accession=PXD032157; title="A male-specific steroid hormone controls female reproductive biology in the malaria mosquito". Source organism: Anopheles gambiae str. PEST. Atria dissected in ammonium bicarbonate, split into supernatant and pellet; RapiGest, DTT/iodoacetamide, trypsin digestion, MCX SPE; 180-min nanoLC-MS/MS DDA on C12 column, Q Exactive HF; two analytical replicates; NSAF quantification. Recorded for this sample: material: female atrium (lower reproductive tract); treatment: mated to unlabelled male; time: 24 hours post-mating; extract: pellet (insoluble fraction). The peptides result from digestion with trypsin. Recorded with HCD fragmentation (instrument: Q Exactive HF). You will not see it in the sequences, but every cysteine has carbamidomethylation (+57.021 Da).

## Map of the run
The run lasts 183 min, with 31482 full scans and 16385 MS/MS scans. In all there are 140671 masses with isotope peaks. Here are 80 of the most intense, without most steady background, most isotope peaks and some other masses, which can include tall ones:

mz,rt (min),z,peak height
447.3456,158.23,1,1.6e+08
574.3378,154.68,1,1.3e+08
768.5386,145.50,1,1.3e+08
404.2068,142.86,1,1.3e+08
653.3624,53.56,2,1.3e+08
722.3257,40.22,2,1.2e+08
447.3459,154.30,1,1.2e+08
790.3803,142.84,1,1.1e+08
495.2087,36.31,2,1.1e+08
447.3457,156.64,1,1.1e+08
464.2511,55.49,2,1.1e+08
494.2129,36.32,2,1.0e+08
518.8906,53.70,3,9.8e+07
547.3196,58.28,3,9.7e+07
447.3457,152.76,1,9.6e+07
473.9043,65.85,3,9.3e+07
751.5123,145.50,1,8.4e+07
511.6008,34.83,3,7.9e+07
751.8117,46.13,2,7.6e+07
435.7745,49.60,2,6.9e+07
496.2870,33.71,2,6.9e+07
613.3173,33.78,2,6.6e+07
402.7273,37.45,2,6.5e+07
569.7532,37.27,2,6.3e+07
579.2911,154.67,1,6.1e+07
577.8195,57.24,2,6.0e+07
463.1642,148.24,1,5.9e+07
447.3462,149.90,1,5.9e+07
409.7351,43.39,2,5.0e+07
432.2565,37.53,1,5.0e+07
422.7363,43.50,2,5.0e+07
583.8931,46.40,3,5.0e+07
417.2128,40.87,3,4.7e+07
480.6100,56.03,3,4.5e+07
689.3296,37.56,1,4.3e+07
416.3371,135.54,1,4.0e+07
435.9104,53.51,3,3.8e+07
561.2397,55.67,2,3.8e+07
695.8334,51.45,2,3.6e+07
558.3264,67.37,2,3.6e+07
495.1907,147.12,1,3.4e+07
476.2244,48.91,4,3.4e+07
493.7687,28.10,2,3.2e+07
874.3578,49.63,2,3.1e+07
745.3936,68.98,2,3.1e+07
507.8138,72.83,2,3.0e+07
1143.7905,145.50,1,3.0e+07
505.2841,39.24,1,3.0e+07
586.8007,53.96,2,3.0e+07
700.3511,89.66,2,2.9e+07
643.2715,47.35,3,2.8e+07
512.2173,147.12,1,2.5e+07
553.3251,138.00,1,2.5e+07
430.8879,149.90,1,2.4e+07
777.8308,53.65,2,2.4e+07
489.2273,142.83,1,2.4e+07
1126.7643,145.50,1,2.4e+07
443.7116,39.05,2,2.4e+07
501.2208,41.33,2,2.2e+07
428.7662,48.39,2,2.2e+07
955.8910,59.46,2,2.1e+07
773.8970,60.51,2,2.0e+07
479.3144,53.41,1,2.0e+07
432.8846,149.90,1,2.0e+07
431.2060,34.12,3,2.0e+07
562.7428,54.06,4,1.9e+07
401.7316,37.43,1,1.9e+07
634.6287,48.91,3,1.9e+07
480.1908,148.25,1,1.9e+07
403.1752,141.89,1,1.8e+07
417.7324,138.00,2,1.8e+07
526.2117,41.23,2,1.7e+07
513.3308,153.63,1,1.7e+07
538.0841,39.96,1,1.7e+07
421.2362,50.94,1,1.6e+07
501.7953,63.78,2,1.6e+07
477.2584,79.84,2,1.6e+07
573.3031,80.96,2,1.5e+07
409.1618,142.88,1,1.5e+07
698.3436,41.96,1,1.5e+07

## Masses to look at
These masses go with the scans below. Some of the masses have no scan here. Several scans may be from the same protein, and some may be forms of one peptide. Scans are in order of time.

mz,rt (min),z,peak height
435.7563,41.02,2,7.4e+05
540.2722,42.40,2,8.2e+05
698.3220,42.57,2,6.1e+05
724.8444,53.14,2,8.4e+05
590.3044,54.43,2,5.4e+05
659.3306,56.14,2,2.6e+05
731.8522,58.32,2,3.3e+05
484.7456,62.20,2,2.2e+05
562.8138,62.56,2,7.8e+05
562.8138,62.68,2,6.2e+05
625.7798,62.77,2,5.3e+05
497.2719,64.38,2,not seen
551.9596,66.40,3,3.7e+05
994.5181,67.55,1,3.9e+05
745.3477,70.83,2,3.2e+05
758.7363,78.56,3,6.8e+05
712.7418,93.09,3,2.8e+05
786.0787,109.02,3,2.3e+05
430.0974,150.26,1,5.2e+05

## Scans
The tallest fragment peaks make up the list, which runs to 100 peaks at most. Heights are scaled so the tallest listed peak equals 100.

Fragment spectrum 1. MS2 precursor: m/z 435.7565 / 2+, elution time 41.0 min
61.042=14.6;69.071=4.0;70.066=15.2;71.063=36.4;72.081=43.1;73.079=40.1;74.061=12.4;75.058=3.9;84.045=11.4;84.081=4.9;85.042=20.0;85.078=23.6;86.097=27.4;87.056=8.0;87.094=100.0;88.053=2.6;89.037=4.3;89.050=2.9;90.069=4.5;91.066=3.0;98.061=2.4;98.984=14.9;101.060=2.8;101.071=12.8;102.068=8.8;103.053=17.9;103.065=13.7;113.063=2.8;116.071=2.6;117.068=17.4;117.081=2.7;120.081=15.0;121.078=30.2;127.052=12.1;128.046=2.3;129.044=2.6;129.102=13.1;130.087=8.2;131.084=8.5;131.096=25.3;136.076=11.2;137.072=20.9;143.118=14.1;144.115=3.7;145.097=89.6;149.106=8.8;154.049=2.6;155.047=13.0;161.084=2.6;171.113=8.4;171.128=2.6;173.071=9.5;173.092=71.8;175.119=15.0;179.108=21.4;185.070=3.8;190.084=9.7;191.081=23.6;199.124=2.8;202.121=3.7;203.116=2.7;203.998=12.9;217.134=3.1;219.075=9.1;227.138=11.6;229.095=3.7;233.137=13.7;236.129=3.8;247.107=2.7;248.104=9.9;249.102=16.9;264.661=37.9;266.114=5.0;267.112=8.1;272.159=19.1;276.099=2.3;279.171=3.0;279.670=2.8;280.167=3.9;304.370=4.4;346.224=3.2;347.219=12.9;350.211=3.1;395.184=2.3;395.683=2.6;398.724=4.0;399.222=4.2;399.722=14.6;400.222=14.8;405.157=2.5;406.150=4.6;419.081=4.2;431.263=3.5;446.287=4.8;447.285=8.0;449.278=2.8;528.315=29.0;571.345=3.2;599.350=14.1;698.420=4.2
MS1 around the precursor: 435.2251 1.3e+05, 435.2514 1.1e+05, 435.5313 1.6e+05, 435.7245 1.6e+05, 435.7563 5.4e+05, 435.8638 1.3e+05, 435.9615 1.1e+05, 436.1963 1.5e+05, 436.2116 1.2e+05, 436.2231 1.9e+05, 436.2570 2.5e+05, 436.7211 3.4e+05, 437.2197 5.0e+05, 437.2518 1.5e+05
Interpreted peaks:
- y(1) +R, 175.119
- y(3) +IE[Methyl], 431.263
- y(4) +P, 528.315
- y(4)++, 264.661
- y(5) +A, 599.350
- y(6) +V, 698.420
- b(2) +TA, 173.092
- b(3) +V, 272.159
- a(1), 74.061
- a(2), 145.097
- imm P, 70.066
- imm V, 72.081
- imm L/I, 86.097
Possible peptides:
1. TAVAPIE[Methyl]R: strong, 85%
Source protein: ADP,ATP carrier protein 1 (AGAP006782, Q27238) (or a close relative)

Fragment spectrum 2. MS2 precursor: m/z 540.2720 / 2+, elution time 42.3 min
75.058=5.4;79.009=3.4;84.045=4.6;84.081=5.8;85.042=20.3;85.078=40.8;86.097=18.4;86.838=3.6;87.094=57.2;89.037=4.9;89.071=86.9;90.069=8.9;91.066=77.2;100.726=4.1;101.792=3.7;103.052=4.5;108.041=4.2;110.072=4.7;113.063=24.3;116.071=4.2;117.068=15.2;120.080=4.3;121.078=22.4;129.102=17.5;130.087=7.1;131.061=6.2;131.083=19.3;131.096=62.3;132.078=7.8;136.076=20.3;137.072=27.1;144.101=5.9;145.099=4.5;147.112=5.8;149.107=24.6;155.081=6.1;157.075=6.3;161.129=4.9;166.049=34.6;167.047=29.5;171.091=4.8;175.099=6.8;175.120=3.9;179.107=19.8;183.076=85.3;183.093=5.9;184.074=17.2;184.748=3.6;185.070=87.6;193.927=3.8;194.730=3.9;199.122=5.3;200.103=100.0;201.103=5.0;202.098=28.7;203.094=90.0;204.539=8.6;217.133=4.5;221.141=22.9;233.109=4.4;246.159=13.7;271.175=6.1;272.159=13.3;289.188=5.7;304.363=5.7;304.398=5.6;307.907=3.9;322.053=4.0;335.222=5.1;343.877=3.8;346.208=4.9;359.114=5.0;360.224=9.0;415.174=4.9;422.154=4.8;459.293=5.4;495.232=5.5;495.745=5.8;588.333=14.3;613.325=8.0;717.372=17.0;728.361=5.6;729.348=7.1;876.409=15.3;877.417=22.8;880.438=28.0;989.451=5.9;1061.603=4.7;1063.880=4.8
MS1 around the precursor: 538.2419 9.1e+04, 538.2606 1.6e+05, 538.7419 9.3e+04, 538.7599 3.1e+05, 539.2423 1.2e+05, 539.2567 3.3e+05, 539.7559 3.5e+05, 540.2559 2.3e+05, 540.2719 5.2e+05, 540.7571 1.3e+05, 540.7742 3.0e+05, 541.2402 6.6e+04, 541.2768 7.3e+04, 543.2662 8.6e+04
Interpreted peaks: none made
Possible peptides: no reliable match

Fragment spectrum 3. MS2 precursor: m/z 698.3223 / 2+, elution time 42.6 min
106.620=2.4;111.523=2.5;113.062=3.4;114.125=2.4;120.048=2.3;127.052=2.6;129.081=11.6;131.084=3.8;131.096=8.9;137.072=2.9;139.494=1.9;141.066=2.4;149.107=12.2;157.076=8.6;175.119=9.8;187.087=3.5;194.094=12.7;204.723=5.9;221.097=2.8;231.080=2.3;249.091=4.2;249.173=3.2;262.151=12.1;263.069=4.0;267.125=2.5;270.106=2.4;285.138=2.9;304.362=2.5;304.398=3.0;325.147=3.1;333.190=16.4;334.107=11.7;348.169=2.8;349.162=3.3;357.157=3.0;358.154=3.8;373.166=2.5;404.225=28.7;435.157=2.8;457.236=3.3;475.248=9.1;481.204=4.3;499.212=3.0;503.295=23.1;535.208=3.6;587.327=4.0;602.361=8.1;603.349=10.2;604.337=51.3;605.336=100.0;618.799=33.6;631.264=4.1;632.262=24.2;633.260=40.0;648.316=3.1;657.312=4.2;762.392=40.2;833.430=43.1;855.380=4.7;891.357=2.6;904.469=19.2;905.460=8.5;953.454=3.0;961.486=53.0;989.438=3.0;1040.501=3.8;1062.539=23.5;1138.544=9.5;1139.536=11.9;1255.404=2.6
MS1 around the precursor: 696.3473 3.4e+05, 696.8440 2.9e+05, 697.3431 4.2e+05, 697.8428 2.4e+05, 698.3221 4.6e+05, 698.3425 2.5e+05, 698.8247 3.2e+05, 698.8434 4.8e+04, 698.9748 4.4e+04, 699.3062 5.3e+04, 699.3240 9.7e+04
Interpreted peaks:
- y(1) +R, 175.119
- y(2) +S, 262.151
- y(3) +A, 333.190
- y(4) +A, 404.225
- y(5) +V, 503.295
- y(6) +V, 602.361
- y(7) +C, 762.392
- y(8) +A, 833.430
- y(9) +A, 904.469
- y(10) +G, 961.486
- y(11) +T, 1062.539
- b(3) +ADM[Oxidation], 334.107
- b(4) +T, 435.157
- b(3)-CH4SO, 270.106
- b(6)-CH4SO, 499.212
Possible peptides:
1. ADM[Oxidation]TGAACVVAASR: very strong, 99%
Source protein: Cytosol aminopeptidase (1281173, Q7PYI2)

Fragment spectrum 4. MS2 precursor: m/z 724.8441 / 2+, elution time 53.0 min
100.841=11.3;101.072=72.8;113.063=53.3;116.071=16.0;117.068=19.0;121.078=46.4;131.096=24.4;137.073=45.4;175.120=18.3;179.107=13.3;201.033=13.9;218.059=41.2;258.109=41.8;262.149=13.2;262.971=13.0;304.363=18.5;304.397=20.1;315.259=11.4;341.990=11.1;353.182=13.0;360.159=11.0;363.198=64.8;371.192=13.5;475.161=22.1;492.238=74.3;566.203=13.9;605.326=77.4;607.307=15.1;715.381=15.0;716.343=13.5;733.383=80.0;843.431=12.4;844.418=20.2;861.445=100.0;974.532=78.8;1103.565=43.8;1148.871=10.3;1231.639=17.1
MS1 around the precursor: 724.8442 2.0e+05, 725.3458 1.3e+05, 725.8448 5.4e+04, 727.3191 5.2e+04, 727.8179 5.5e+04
Interpreted peaks:
- y(1) +R, 175.120
- y(2) +S, 262.149
- y(3) +T, 363.198
- y(4) +E, 492.238
- y(5) +L, 605.326
- y(6) +Q, 733.383
- y(7) +Q, 861.445
- y(8) +L, 974.532
- y(9) +E, 1103.565
- y(10) +Q, 1231.639
- b(2) +GC, 218.059
- b(4) +QE, 475.161
- y(6)-H2O, 715.381
- y(7)-H2O, 843.431
- y(7)-NH3, 844.418
- y(10)-H2O++, 607.307
- p-NH3++, 716.343
- int. QE, 258.109
- int. QEL-H2O, 353.182
- int. QEL, 371.192
- imm Q, 101.072
Possible peptides:
1. GCQELQQLETSR: very strong, 99%
Source protein: Cytosol aminopeptidase (1281173, Q7PYI2)

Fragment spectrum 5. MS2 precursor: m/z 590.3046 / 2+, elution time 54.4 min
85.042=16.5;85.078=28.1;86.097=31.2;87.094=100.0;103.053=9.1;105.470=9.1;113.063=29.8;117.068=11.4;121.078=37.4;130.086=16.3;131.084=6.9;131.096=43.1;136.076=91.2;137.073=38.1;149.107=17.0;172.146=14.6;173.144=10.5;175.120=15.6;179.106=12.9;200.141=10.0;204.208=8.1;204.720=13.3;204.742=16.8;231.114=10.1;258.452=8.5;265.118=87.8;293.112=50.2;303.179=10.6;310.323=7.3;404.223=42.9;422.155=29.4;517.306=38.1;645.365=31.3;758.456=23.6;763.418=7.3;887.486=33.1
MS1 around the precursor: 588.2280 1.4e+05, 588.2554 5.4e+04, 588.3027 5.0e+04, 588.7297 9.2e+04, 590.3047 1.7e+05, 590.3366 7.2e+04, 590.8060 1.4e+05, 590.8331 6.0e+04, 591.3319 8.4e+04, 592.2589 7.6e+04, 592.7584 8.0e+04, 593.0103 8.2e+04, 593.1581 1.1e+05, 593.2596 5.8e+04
Interpreted peaks:
- y(1) +R, 175.120
- y(3) +AG, 303.179
- y(4) +T, 404.223
- y(5) +I, 517.306
- y(6) +Q, 645.365
- y(7) +L, 758.456
- y(8) +E, 887.486
- b(2) +YE, 293.112
- b(3) +E, 422.155
- a(2), 265.118
- imm L/I, 86.097
- imm Y, 136.076
Possible peptides:
1. YEELQITAGR: very strong, 99%
Source protein: Keratin, type II cytoskeletal 1 (KRT1, P04264, Homo sapiens) (or a close relative), a common contaminant

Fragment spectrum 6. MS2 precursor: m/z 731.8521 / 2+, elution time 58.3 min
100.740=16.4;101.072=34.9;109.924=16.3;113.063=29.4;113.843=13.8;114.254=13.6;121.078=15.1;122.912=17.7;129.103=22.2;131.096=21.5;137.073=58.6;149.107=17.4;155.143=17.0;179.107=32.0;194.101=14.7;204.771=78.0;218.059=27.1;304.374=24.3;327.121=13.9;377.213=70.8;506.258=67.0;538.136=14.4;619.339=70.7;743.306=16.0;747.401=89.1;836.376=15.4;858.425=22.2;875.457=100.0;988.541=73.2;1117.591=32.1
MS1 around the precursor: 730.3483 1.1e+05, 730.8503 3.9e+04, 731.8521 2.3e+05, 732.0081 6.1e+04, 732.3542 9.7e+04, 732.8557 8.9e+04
Relative to scan 4, the neutral mass is about 14.02 Da heavier. The peaks in common include that scan's b(2). Moved by the same mass: scan 4's y(3) to 377.213, y(4) to 506.258, y(5) to 619.339, y(6) to 747.401, y(7) to 875.457.
Interpreted peaks:
- y(3) +TSR[Methyl], 377.213
- y(4) +E, 506.258
- y(5) +L, 619.339
- y(6) +Q, 747.401
- y(7) +Q, 875.457
- y(8) +L, 988.541
- y(9) +E, 1117.591
- b(2) +GC, 218.059
- y(7)-NH3, 858.425
- imm Q, 101.072
Possible peptides:
1. GCQELQQLETSR[Methyl]: weak, 60%
2. GCQELQQLE[Methyl]TSR: very weak, 25%
Positional isomers that this scan does not fully resolve.
Source protein: Cytosol aminopeptidase (1281173, Q7PYI2)

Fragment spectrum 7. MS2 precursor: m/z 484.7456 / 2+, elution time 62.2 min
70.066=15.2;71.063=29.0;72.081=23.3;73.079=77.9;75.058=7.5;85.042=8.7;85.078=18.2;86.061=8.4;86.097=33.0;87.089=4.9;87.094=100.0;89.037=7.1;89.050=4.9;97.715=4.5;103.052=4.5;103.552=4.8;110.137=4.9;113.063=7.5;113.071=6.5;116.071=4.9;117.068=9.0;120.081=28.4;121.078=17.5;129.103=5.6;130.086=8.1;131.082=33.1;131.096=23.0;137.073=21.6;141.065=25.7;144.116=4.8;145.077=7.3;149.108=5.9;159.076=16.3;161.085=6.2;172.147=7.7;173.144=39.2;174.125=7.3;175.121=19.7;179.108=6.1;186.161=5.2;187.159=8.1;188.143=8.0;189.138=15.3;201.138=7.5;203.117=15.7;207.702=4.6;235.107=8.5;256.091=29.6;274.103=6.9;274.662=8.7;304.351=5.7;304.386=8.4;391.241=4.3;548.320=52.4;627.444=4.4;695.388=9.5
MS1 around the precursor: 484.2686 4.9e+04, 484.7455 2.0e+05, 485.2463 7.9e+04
Interpreted peaks:
- y(1) +R, 175.121
- y(4) +PYI, 548.320
- y(4)++, 274.662
- y(5) +F, 695.388
- b(2) +GT, 159.076
- b(3) +D, 274.103
- b(2)-H2O, 141.065
- b(3)-H2O, 256.091
- a(2), 131.082
- imm P, 70.066
- imm L/I, 86.097
- imm F, 120.081
Possible peptides:
1. GTDFPYIR: strong, 90%
Source protein: Cytosol aminopeptidase (1281173, Q7PYI2)

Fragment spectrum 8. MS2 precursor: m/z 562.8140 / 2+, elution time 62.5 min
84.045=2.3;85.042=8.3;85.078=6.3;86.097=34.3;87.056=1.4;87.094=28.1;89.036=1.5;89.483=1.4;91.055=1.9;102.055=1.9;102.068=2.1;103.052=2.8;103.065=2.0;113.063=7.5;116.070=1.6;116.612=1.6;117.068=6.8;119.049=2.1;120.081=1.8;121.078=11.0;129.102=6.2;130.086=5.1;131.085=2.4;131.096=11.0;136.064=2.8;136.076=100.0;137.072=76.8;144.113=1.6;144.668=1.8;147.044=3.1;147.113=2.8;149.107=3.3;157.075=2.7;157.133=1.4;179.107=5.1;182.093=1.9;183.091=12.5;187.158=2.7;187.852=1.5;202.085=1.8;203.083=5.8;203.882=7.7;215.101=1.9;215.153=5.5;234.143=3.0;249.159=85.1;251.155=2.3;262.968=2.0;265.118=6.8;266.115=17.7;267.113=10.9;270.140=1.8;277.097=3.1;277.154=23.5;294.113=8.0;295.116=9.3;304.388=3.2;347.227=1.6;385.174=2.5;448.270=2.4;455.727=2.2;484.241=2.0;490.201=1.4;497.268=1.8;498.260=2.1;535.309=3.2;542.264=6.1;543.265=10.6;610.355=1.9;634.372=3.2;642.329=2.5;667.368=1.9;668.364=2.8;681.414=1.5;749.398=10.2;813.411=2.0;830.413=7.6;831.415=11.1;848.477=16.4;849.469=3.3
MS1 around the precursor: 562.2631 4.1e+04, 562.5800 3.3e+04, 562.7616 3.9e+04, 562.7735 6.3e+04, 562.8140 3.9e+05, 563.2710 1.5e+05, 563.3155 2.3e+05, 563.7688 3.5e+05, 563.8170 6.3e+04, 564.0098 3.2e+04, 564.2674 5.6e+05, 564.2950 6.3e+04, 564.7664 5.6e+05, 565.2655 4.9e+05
Interpreted peaks:
- y(1) +K, 147.113
- y(2) +S, 234.143
- y(3) +I, 347.227
- y(4) +T, 448.270
- y(5) +S, 535.309
- y(6) +V, 634.372
- y(7) +D, 749.398
- y(8) +V, 848.477
- b(2) +YI, 277.154
- y(1)-H2O, 129.102
- y(1)-NH3, 130.086
- a(2), 249.159
- int. VD, 215.101
- imm L/I, 86.097
- imm Y, 136.076
Possible peptides:
1. YIVDVSTISK: very strong, 99%
Source protein: Cytosol aminopeptidase (1281173, Q7PYI2)

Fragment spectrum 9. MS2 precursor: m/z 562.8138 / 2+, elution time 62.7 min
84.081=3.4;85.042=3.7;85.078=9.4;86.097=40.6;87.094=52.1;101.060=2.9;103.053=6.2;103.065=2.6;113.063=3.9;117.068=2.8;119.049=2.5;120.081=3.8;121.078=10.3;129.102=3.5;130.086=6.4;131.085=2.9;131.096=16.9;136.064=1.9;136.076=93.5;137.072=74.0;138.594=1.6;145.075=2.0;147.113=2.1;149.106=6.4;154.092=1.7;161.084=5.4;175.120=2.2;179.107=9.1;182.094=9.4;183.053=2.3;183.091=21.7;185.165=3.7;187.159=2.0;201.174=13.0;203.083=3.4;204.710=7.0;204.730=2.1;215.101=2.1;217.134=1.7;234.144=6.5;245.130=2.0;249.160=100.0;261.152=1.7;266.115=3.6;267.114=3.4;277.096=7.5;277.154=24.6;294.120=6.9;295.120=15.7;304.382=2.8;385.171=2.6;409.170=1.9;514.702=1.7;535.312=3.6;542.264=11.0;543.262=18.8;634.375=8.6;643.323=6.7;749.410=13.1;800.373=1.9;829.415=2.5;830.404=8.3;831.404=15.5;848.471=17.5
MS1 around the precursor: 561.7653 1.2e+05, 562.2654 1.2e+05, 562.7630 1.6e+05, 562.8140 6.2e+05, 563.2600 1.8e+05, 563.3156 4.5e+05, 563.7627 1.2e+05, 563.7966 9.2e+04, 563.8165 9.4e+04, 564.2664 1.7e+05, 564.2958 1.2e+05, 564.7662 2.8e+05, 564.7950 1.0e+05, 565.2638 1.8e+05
Same precursor as scan 8 and at about the same time. Shared peaks include scan 8's b(2), y(1), y(2), y(5), y(6), y(7) and y(8).
Interpreted peaks:
- y(1) +K, 147.113
- y(2) +S, 234.144
- y(5) +STI, 535.312
- y(6) +V, 634.375
- y(7) +D, 749.410
- y(8) +V, 848.471
- b(2) +YI, 277.154
- y(1)-H2O, 129.102
- y(1)-NH3, 130.086
- a(2), 249.160
- int. VD, 215.101
- imm K-NH3, 84.081
- imm L/I, 86.097
- imm Y, 136.076
Possible peptides:
1. YIVDVSTISK: very strong, 99%
Source protein: Cytosol aminopeptidase (1281173, Q7PYI2)

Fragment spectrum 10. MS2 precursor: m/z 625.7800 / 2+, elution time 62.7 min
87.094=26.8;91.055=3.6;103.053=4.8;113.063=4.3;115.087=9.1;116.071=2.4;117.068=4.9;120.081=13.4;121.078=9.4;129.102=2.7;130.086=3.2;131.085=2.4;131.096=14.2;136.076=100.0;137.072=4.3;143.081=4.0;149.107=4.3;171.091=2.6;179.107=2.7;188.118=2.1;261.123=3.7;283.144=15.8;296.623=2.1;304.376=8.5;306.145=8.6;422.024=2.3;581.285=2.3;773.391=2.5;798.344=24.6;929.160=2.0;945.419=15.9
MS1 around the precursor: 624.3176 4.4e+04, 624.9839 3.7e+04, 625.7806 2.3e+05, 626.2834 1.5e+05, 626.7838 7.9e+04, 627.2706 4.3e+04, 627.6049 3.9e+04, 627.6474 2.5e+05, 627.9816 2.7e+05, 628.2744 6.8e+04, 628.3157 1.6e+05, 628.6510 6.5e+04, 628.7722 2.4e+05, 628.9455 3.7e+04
Interpreted peaks:
- y(5), 581.285
- y(7) +GC, 798.344
- y(8) +F, 945.419
- b(2) +AA, 143.081
- b(3) +Y, 306.145
- y(1)-H2O, 129.102
- y(1)-NH3, 130.086
- a(2), 115.087
- imm F, 120.081
- imm Y, 136.076
Possible peptides:
1. AAYFGCFDTAK: strong, 90%
Source protein: ADP,ATP carrier protein 1 (AGAP006782, Q27238)

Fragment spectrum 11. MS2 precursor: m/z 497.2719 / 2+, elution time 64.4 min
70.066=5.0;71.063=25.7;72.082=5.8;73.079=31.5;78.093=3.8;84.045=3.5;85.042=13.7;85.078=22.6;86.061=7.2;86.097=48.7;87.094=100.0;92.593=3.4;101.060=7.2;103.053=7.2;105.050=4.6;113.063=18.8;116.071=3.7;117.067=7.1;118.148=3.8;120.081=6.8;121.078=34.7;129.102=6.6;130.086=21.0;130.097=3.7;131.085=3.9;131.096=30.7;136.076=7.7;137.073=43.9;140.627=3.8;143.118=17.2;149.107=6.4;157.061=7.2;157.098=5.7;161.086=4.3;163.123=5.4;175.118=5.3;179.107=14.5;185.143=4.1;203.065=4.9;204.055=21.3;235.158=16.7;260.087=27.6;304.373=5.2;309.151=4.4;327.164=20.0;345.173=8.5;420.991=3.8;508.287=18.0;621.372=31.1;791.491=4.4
Interpreted peaks:
- y(1) +R, 175.118
- y(4) +GLY, 508.287
- y(5) +I, 621.372
- b(2) +SD, 203.065
- b(3) +G, 260.087
- imm L/I, 86.097
- imm Y, 136.076
Possible peptides:
1. SDGIIGLYR: very strong, 98%
Source protein: ADP,ATP carrier protein 1 (AGAP006782, Q27238)

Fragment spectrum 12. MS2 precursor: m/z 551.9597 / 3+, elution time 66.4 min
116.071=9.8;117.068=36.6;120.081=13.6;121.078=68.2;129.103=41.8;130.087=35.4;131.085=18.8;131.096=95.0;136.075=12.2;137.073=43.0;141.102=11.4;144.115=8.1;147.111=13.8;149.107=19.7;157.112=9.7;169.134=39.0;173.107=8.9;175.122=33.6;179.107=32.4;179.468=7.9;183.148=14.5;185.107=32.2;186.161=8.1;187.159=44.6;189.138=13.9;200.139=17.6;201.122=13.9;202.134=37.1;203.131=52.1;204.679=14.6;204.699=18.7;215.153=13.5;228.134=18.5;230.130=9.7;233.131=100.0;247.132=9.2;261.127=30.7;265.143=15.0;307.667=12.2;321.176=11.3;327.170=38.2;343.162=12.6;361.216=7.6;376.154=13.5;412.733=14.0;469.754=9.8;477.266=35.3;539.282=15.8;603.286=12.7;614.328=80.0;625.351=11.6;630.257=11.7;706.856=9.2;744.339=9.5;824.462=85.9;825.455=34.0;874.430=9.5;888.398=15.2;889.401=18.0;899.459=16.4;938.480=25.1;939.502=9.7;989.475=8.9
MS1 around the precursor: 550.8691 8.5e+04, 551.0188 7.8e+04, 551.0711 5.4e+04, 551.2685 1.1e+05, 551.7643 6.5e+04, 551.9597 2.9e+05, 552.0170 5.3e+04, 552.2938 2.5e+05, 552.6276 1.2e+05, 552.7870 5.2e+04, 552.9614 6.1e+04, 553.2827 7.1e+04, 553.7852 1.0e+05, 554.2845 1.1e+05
Interpreted peaks:
- y(1) +K, 147.111
- y(3) +SS, 321.176
- y(5) +GV, 477.266
- y(6) +H, 614.328
- y(6)++, 307.667
- y(8) +PI, 824.462
- y(8)++, 412.733
- y(9)++ +N, 469.754
- b(2) +M[Oxidation]L, 261.127
- b(3) +D, 376.154
- b(5) +LN, 603.286
- y(1)-H2O, 129.103
- y(1)-NH3, 130.087
- y(5)-H2O++, 230.130
- b(5)-CH4SO, 539.282
- a(2), 233.131
- int. DLN, 343.162
Possible peptides:
1. M[Oxidation]LDLNINPIHGVSSK: very strong, 99%
Source protein: Cytochrome c oxidase subunit 4 (AgaP_AGAP008727, Q7Q8A2)

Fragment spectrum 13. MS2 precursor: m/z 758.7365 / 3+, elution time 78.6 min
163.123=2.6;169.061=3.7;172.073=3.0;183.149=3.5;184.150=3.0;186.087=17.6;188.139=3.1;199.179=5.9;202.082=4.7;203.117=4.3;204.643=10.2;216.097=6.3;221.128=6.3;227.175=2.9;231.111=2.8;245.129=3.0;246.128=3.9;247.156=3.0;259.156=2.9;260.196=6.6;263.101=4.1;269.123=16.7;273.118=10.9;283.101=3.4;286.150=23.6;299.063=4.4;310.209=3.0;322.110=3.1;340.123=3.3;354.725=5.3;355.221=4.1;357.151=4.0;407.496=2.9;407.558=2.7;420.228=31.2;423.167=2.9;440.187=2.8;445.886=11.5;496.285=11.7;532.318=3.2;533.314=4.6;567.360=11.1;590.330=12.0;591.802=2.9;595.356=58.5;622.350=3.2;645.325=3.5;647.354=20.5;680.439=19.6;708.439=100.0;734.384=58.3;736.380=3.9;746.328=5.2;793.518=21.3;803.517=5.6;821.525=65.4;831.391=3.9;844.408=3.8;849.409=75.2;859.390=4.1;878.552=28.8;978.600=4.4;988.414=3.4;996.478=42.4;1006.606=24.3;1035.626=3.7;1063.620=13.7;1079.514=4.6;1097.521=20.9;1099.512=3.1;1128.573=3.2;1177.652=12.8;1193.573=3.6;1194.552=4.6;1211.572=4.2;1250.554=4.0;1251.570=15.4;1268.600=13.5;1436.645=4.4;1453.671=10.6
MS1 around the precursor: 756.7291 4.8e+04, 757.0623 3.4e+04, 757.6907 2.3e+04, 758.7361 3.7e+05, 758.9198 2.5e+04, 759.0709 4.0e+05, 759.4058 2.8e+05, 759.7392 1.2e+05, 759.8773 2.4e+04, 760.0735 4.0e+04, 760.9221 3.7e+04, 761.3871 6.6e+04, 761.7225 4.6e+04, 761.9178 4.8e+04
Interpreted peaks:
- y(2) +LK, 260.196
- y(3) +C, 420.228
- y(4) +L, 533.314
- y(5) +G, 590.330
- y(6) +G, 647.354
- y(7) +S, 734.384
- y(8) +D, 849.409
- y(9) +F, 996.478
- y(10) +T, 1097.521
- y(11) +N, 1211.572
- y(12) +G, 1268.600
- y(14) +GQ, 1453.671
- b(2) +ER, 286.150
- b(4) +PI, 496.285
- b(5) +V, 595.356
- b(6) +L, 708.439
- b(6)++, 354.725
- b(7) +I, 821.525
- b(8) +G, 878.552
- b(9) +Q, 1006.606
- b(10) +G, 1063.620
- b(10)++, 532.318
- b(11) +N, 1177.652
- y(8)-H2O, 831.391
- y(10)-H2O, 1079.514
- y(11)-H2O, 1193.573
- y(11)-NH3, 1194.552
- y(12)-NH3, 1251.570
- y(14)-NH3, 1436.645
- b(2)-NH3, 269.123
- b(7)-H2O, 803.517
- a(5), 567.360
- a(6), 680.439
- a(10), 1035.626
- int. GN, 172.073
- int. GQ, 186.087
- int. LI-CO, 199.179
- int. SGG, 202.082
- int. NT, 216.097
- int. LI, 227.175
- int. FD, 263.101
- int. GNT, 273.118
- int. PIV, 310.209
- int. GQGN, 357.151
Possible peptides:
1. ERPIVLIGQGNTFDSGGLCLK: very strong, 99%
Source protein: Cytosol aminopeptidase (1281173, Q7PYI2)

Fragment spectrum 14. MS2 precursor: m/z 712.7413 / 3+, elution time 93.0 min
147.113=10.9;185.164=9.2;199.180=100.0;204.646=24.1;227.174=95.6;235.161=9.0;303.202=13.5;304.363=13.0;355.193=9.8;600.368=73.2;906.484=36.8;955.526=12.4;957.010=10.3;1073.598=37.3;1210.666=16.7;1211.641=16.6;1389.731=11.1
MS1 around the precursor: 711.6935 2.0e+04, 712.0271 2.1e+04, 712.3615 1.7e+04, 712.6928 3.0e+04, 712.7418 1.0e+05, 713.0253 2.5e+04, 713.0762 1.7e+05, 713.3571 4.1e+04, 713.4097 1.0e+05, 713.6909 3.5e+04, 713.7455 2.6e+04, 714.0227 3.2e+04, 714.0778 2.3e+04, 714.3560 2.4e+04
Interpreted peaks:
- y(1) +K, 147.113
- y(3) +GV, 303.202
- y(6) +PSL, 600.368
- y(10), 1073.598
- y(11) +H, 1210.666
- y(18)++, 955.526
- b(2) +IL, 227.174
- a(2), 199.180
Possible peptides:
1. ILVTATDVLHSWTVPSLGVK: strong, 90%
Source protein: Cytochrome c oxidase subunit 2 (COII, P34840)

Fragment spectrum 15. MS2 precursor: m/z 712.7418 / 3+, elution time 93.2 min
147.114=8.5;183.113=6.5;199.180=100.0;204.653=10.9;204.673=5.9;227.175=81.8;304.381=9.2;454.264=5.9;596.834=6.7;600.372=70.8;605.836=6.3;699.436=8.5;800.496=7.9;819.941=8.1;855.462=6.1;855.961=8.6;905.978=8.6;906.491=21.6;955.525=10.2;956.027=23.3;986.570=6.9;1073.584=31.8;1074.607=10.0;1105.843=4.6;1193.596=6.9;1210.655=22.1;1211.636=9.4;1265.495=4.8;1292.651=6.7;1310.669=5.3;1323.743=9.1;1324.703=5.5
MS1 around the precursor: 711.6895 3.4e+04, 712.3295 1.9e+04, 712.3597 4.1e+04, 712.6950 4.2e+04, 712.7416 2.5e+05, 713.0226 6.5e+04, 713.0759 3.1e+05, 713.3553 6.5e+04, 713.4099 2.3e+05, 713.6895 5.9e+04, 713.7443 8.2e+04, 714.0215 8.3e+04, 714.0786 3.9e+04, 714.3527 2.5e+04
Same precursor as scan 14 and at about the same time. The peaks in common include scan 14's b(2), y(1), y(6), y(10), y(11) and y(18)++.
Interpreted peaks:
- y(1) +K, 147.114
- y(6), 600.372
- y(7) +V, 699.436
- y(8) +T, 800.496
- y(9) +W, 986.570
- y(10) +S, 1073.584
- y(11) +H, 1210.655
- y(11)++, 605.836
- y(12) +L, 1323.743
- y(15)++ +TDV, 819.941
- y(16)++ +A, 855.462
- y(17)++ +T, 905.978
- y(18)++ +V, 955.525
- b(2) +IL, 227.175
- y(11)-H2O++, 596.834
- a(2), 199.180
- int. PSLGV, 454.264
- y(16)++ 13C, 855.961
Possible peptides:
1. ILVTATDVLHSWTVPSLGVK: very strong, 99%
Source protein: Cytochrome c oxidase subunit 2 (COII, P34840)

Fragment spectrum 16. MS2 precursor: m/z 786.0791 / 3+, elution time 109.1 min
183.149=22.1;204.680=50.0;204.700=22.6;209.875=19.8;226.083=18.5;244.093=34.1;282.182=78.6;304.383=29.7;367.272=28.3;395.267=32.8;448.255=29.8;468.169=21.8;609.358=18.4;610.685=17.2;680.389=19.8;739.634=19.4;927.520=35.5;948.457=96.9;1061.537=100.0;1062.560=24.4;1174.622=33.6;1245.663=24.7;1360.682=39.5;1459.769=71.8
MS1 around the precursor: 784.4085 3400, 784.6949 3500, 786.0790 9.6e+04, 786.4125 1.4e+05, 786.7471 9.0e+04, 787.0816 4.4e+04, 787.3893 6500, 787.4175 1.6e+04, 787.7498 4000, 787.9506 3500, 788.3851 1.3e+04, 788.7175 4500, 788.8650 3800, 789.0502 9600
Interpreted peaks:
- y(4), 448.255
- y(8), 948.457
- y(9) +L, 1061.537
- y(10) +L, 1174.622
- y(11) +A, 1245.663
- y(12) +D, 1360.682
- y(13) +V, 1459.769
- y(17)++, 927.520
- int. NE-H2O, 226.083
- int. NE, 244.093
- int. APL, 282.182
- int. PLAL, 395.267
- int. PLALVD, 609.358
Possible peptides:
1. TSNEAPLALVDALLYAEHFGPK: strong, 90%
Source protein: Cytosol aminopeptidase (1281173, Q7PYI2)

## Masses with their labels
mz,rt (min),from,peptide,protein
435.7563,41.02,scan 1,TAVAPIE[Methyl]R,AGAP006782 (or a close relative)
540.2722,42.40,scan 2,unknown,-
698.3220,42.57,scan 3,ADM[Oxidation]TGAACVVAASR,Cytosol aminopeptidase (Q7PYI2)
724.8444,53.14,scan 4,GCQELQQLETSR,Cytosol aminopeptidase (Q7PYI2)
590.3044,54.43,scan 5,YEELQITAGR,"KRT1 of Homo sapiens (or a close relative), a contaminant"
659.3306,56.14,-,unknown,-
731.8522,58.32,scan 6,GCQELQQLETSR[Methyl] (site uncertain),Cytosol aminopeptidase (Q7PYI2)
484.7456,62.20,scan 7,GTDFPYIR,Cytosol aminopeptidase (Q7PYI2)
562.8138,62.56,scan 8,YIVDVSTISK,Cytosol aminopeptidase (Q7PYI2)
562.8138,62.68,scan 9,YIVDVSTISK,Cytosol aminopeptidase (Q7PYI2)
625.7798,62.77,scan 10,AAYFGCFDTAK,AGAP006782
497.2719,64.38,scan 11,SDGIIGLYR,AGAP006782
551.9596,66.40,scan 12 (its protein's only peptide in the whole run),M[Oxidation]LDLNINPIHGVSSK,Cytochrome c oxidase subunit 4 (Q7Q8A2) (rests on one peptide)
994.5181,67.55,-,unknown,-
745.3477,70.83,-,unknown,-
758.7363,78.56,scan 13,ERPIVLIGQGNTFDSGGLCLK,Cytosol aminopeptidase (Q7PYI2)
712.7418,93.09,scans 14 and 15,ILVTATDVLHSWTVPSLGVK,COII
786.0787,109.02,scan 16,TSNEAPLALVDALLYAEHFGPK,Cytosol aminopeptidase (Q7PYI2)
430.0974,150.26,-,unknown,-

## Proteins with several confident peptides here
- Scans 1, 10 and 11: 3 peptides of ADP,ATP carrier protein 1 (AGAP006782, Q27238). These scans cover residues 26-33, 169-177 and 191-201 of its 301 residues. 1 of the peptides could also come from a close relative.
- Scans 3, 4, 6, 7, 8, 9, 13 and 16: 6 peptides of Cytosol aminopeptidase (1281173, Q7PYI2). These scans cover residues 138-149, 287-307, 317-330, 376-407 and 503-510 of its 552 residues.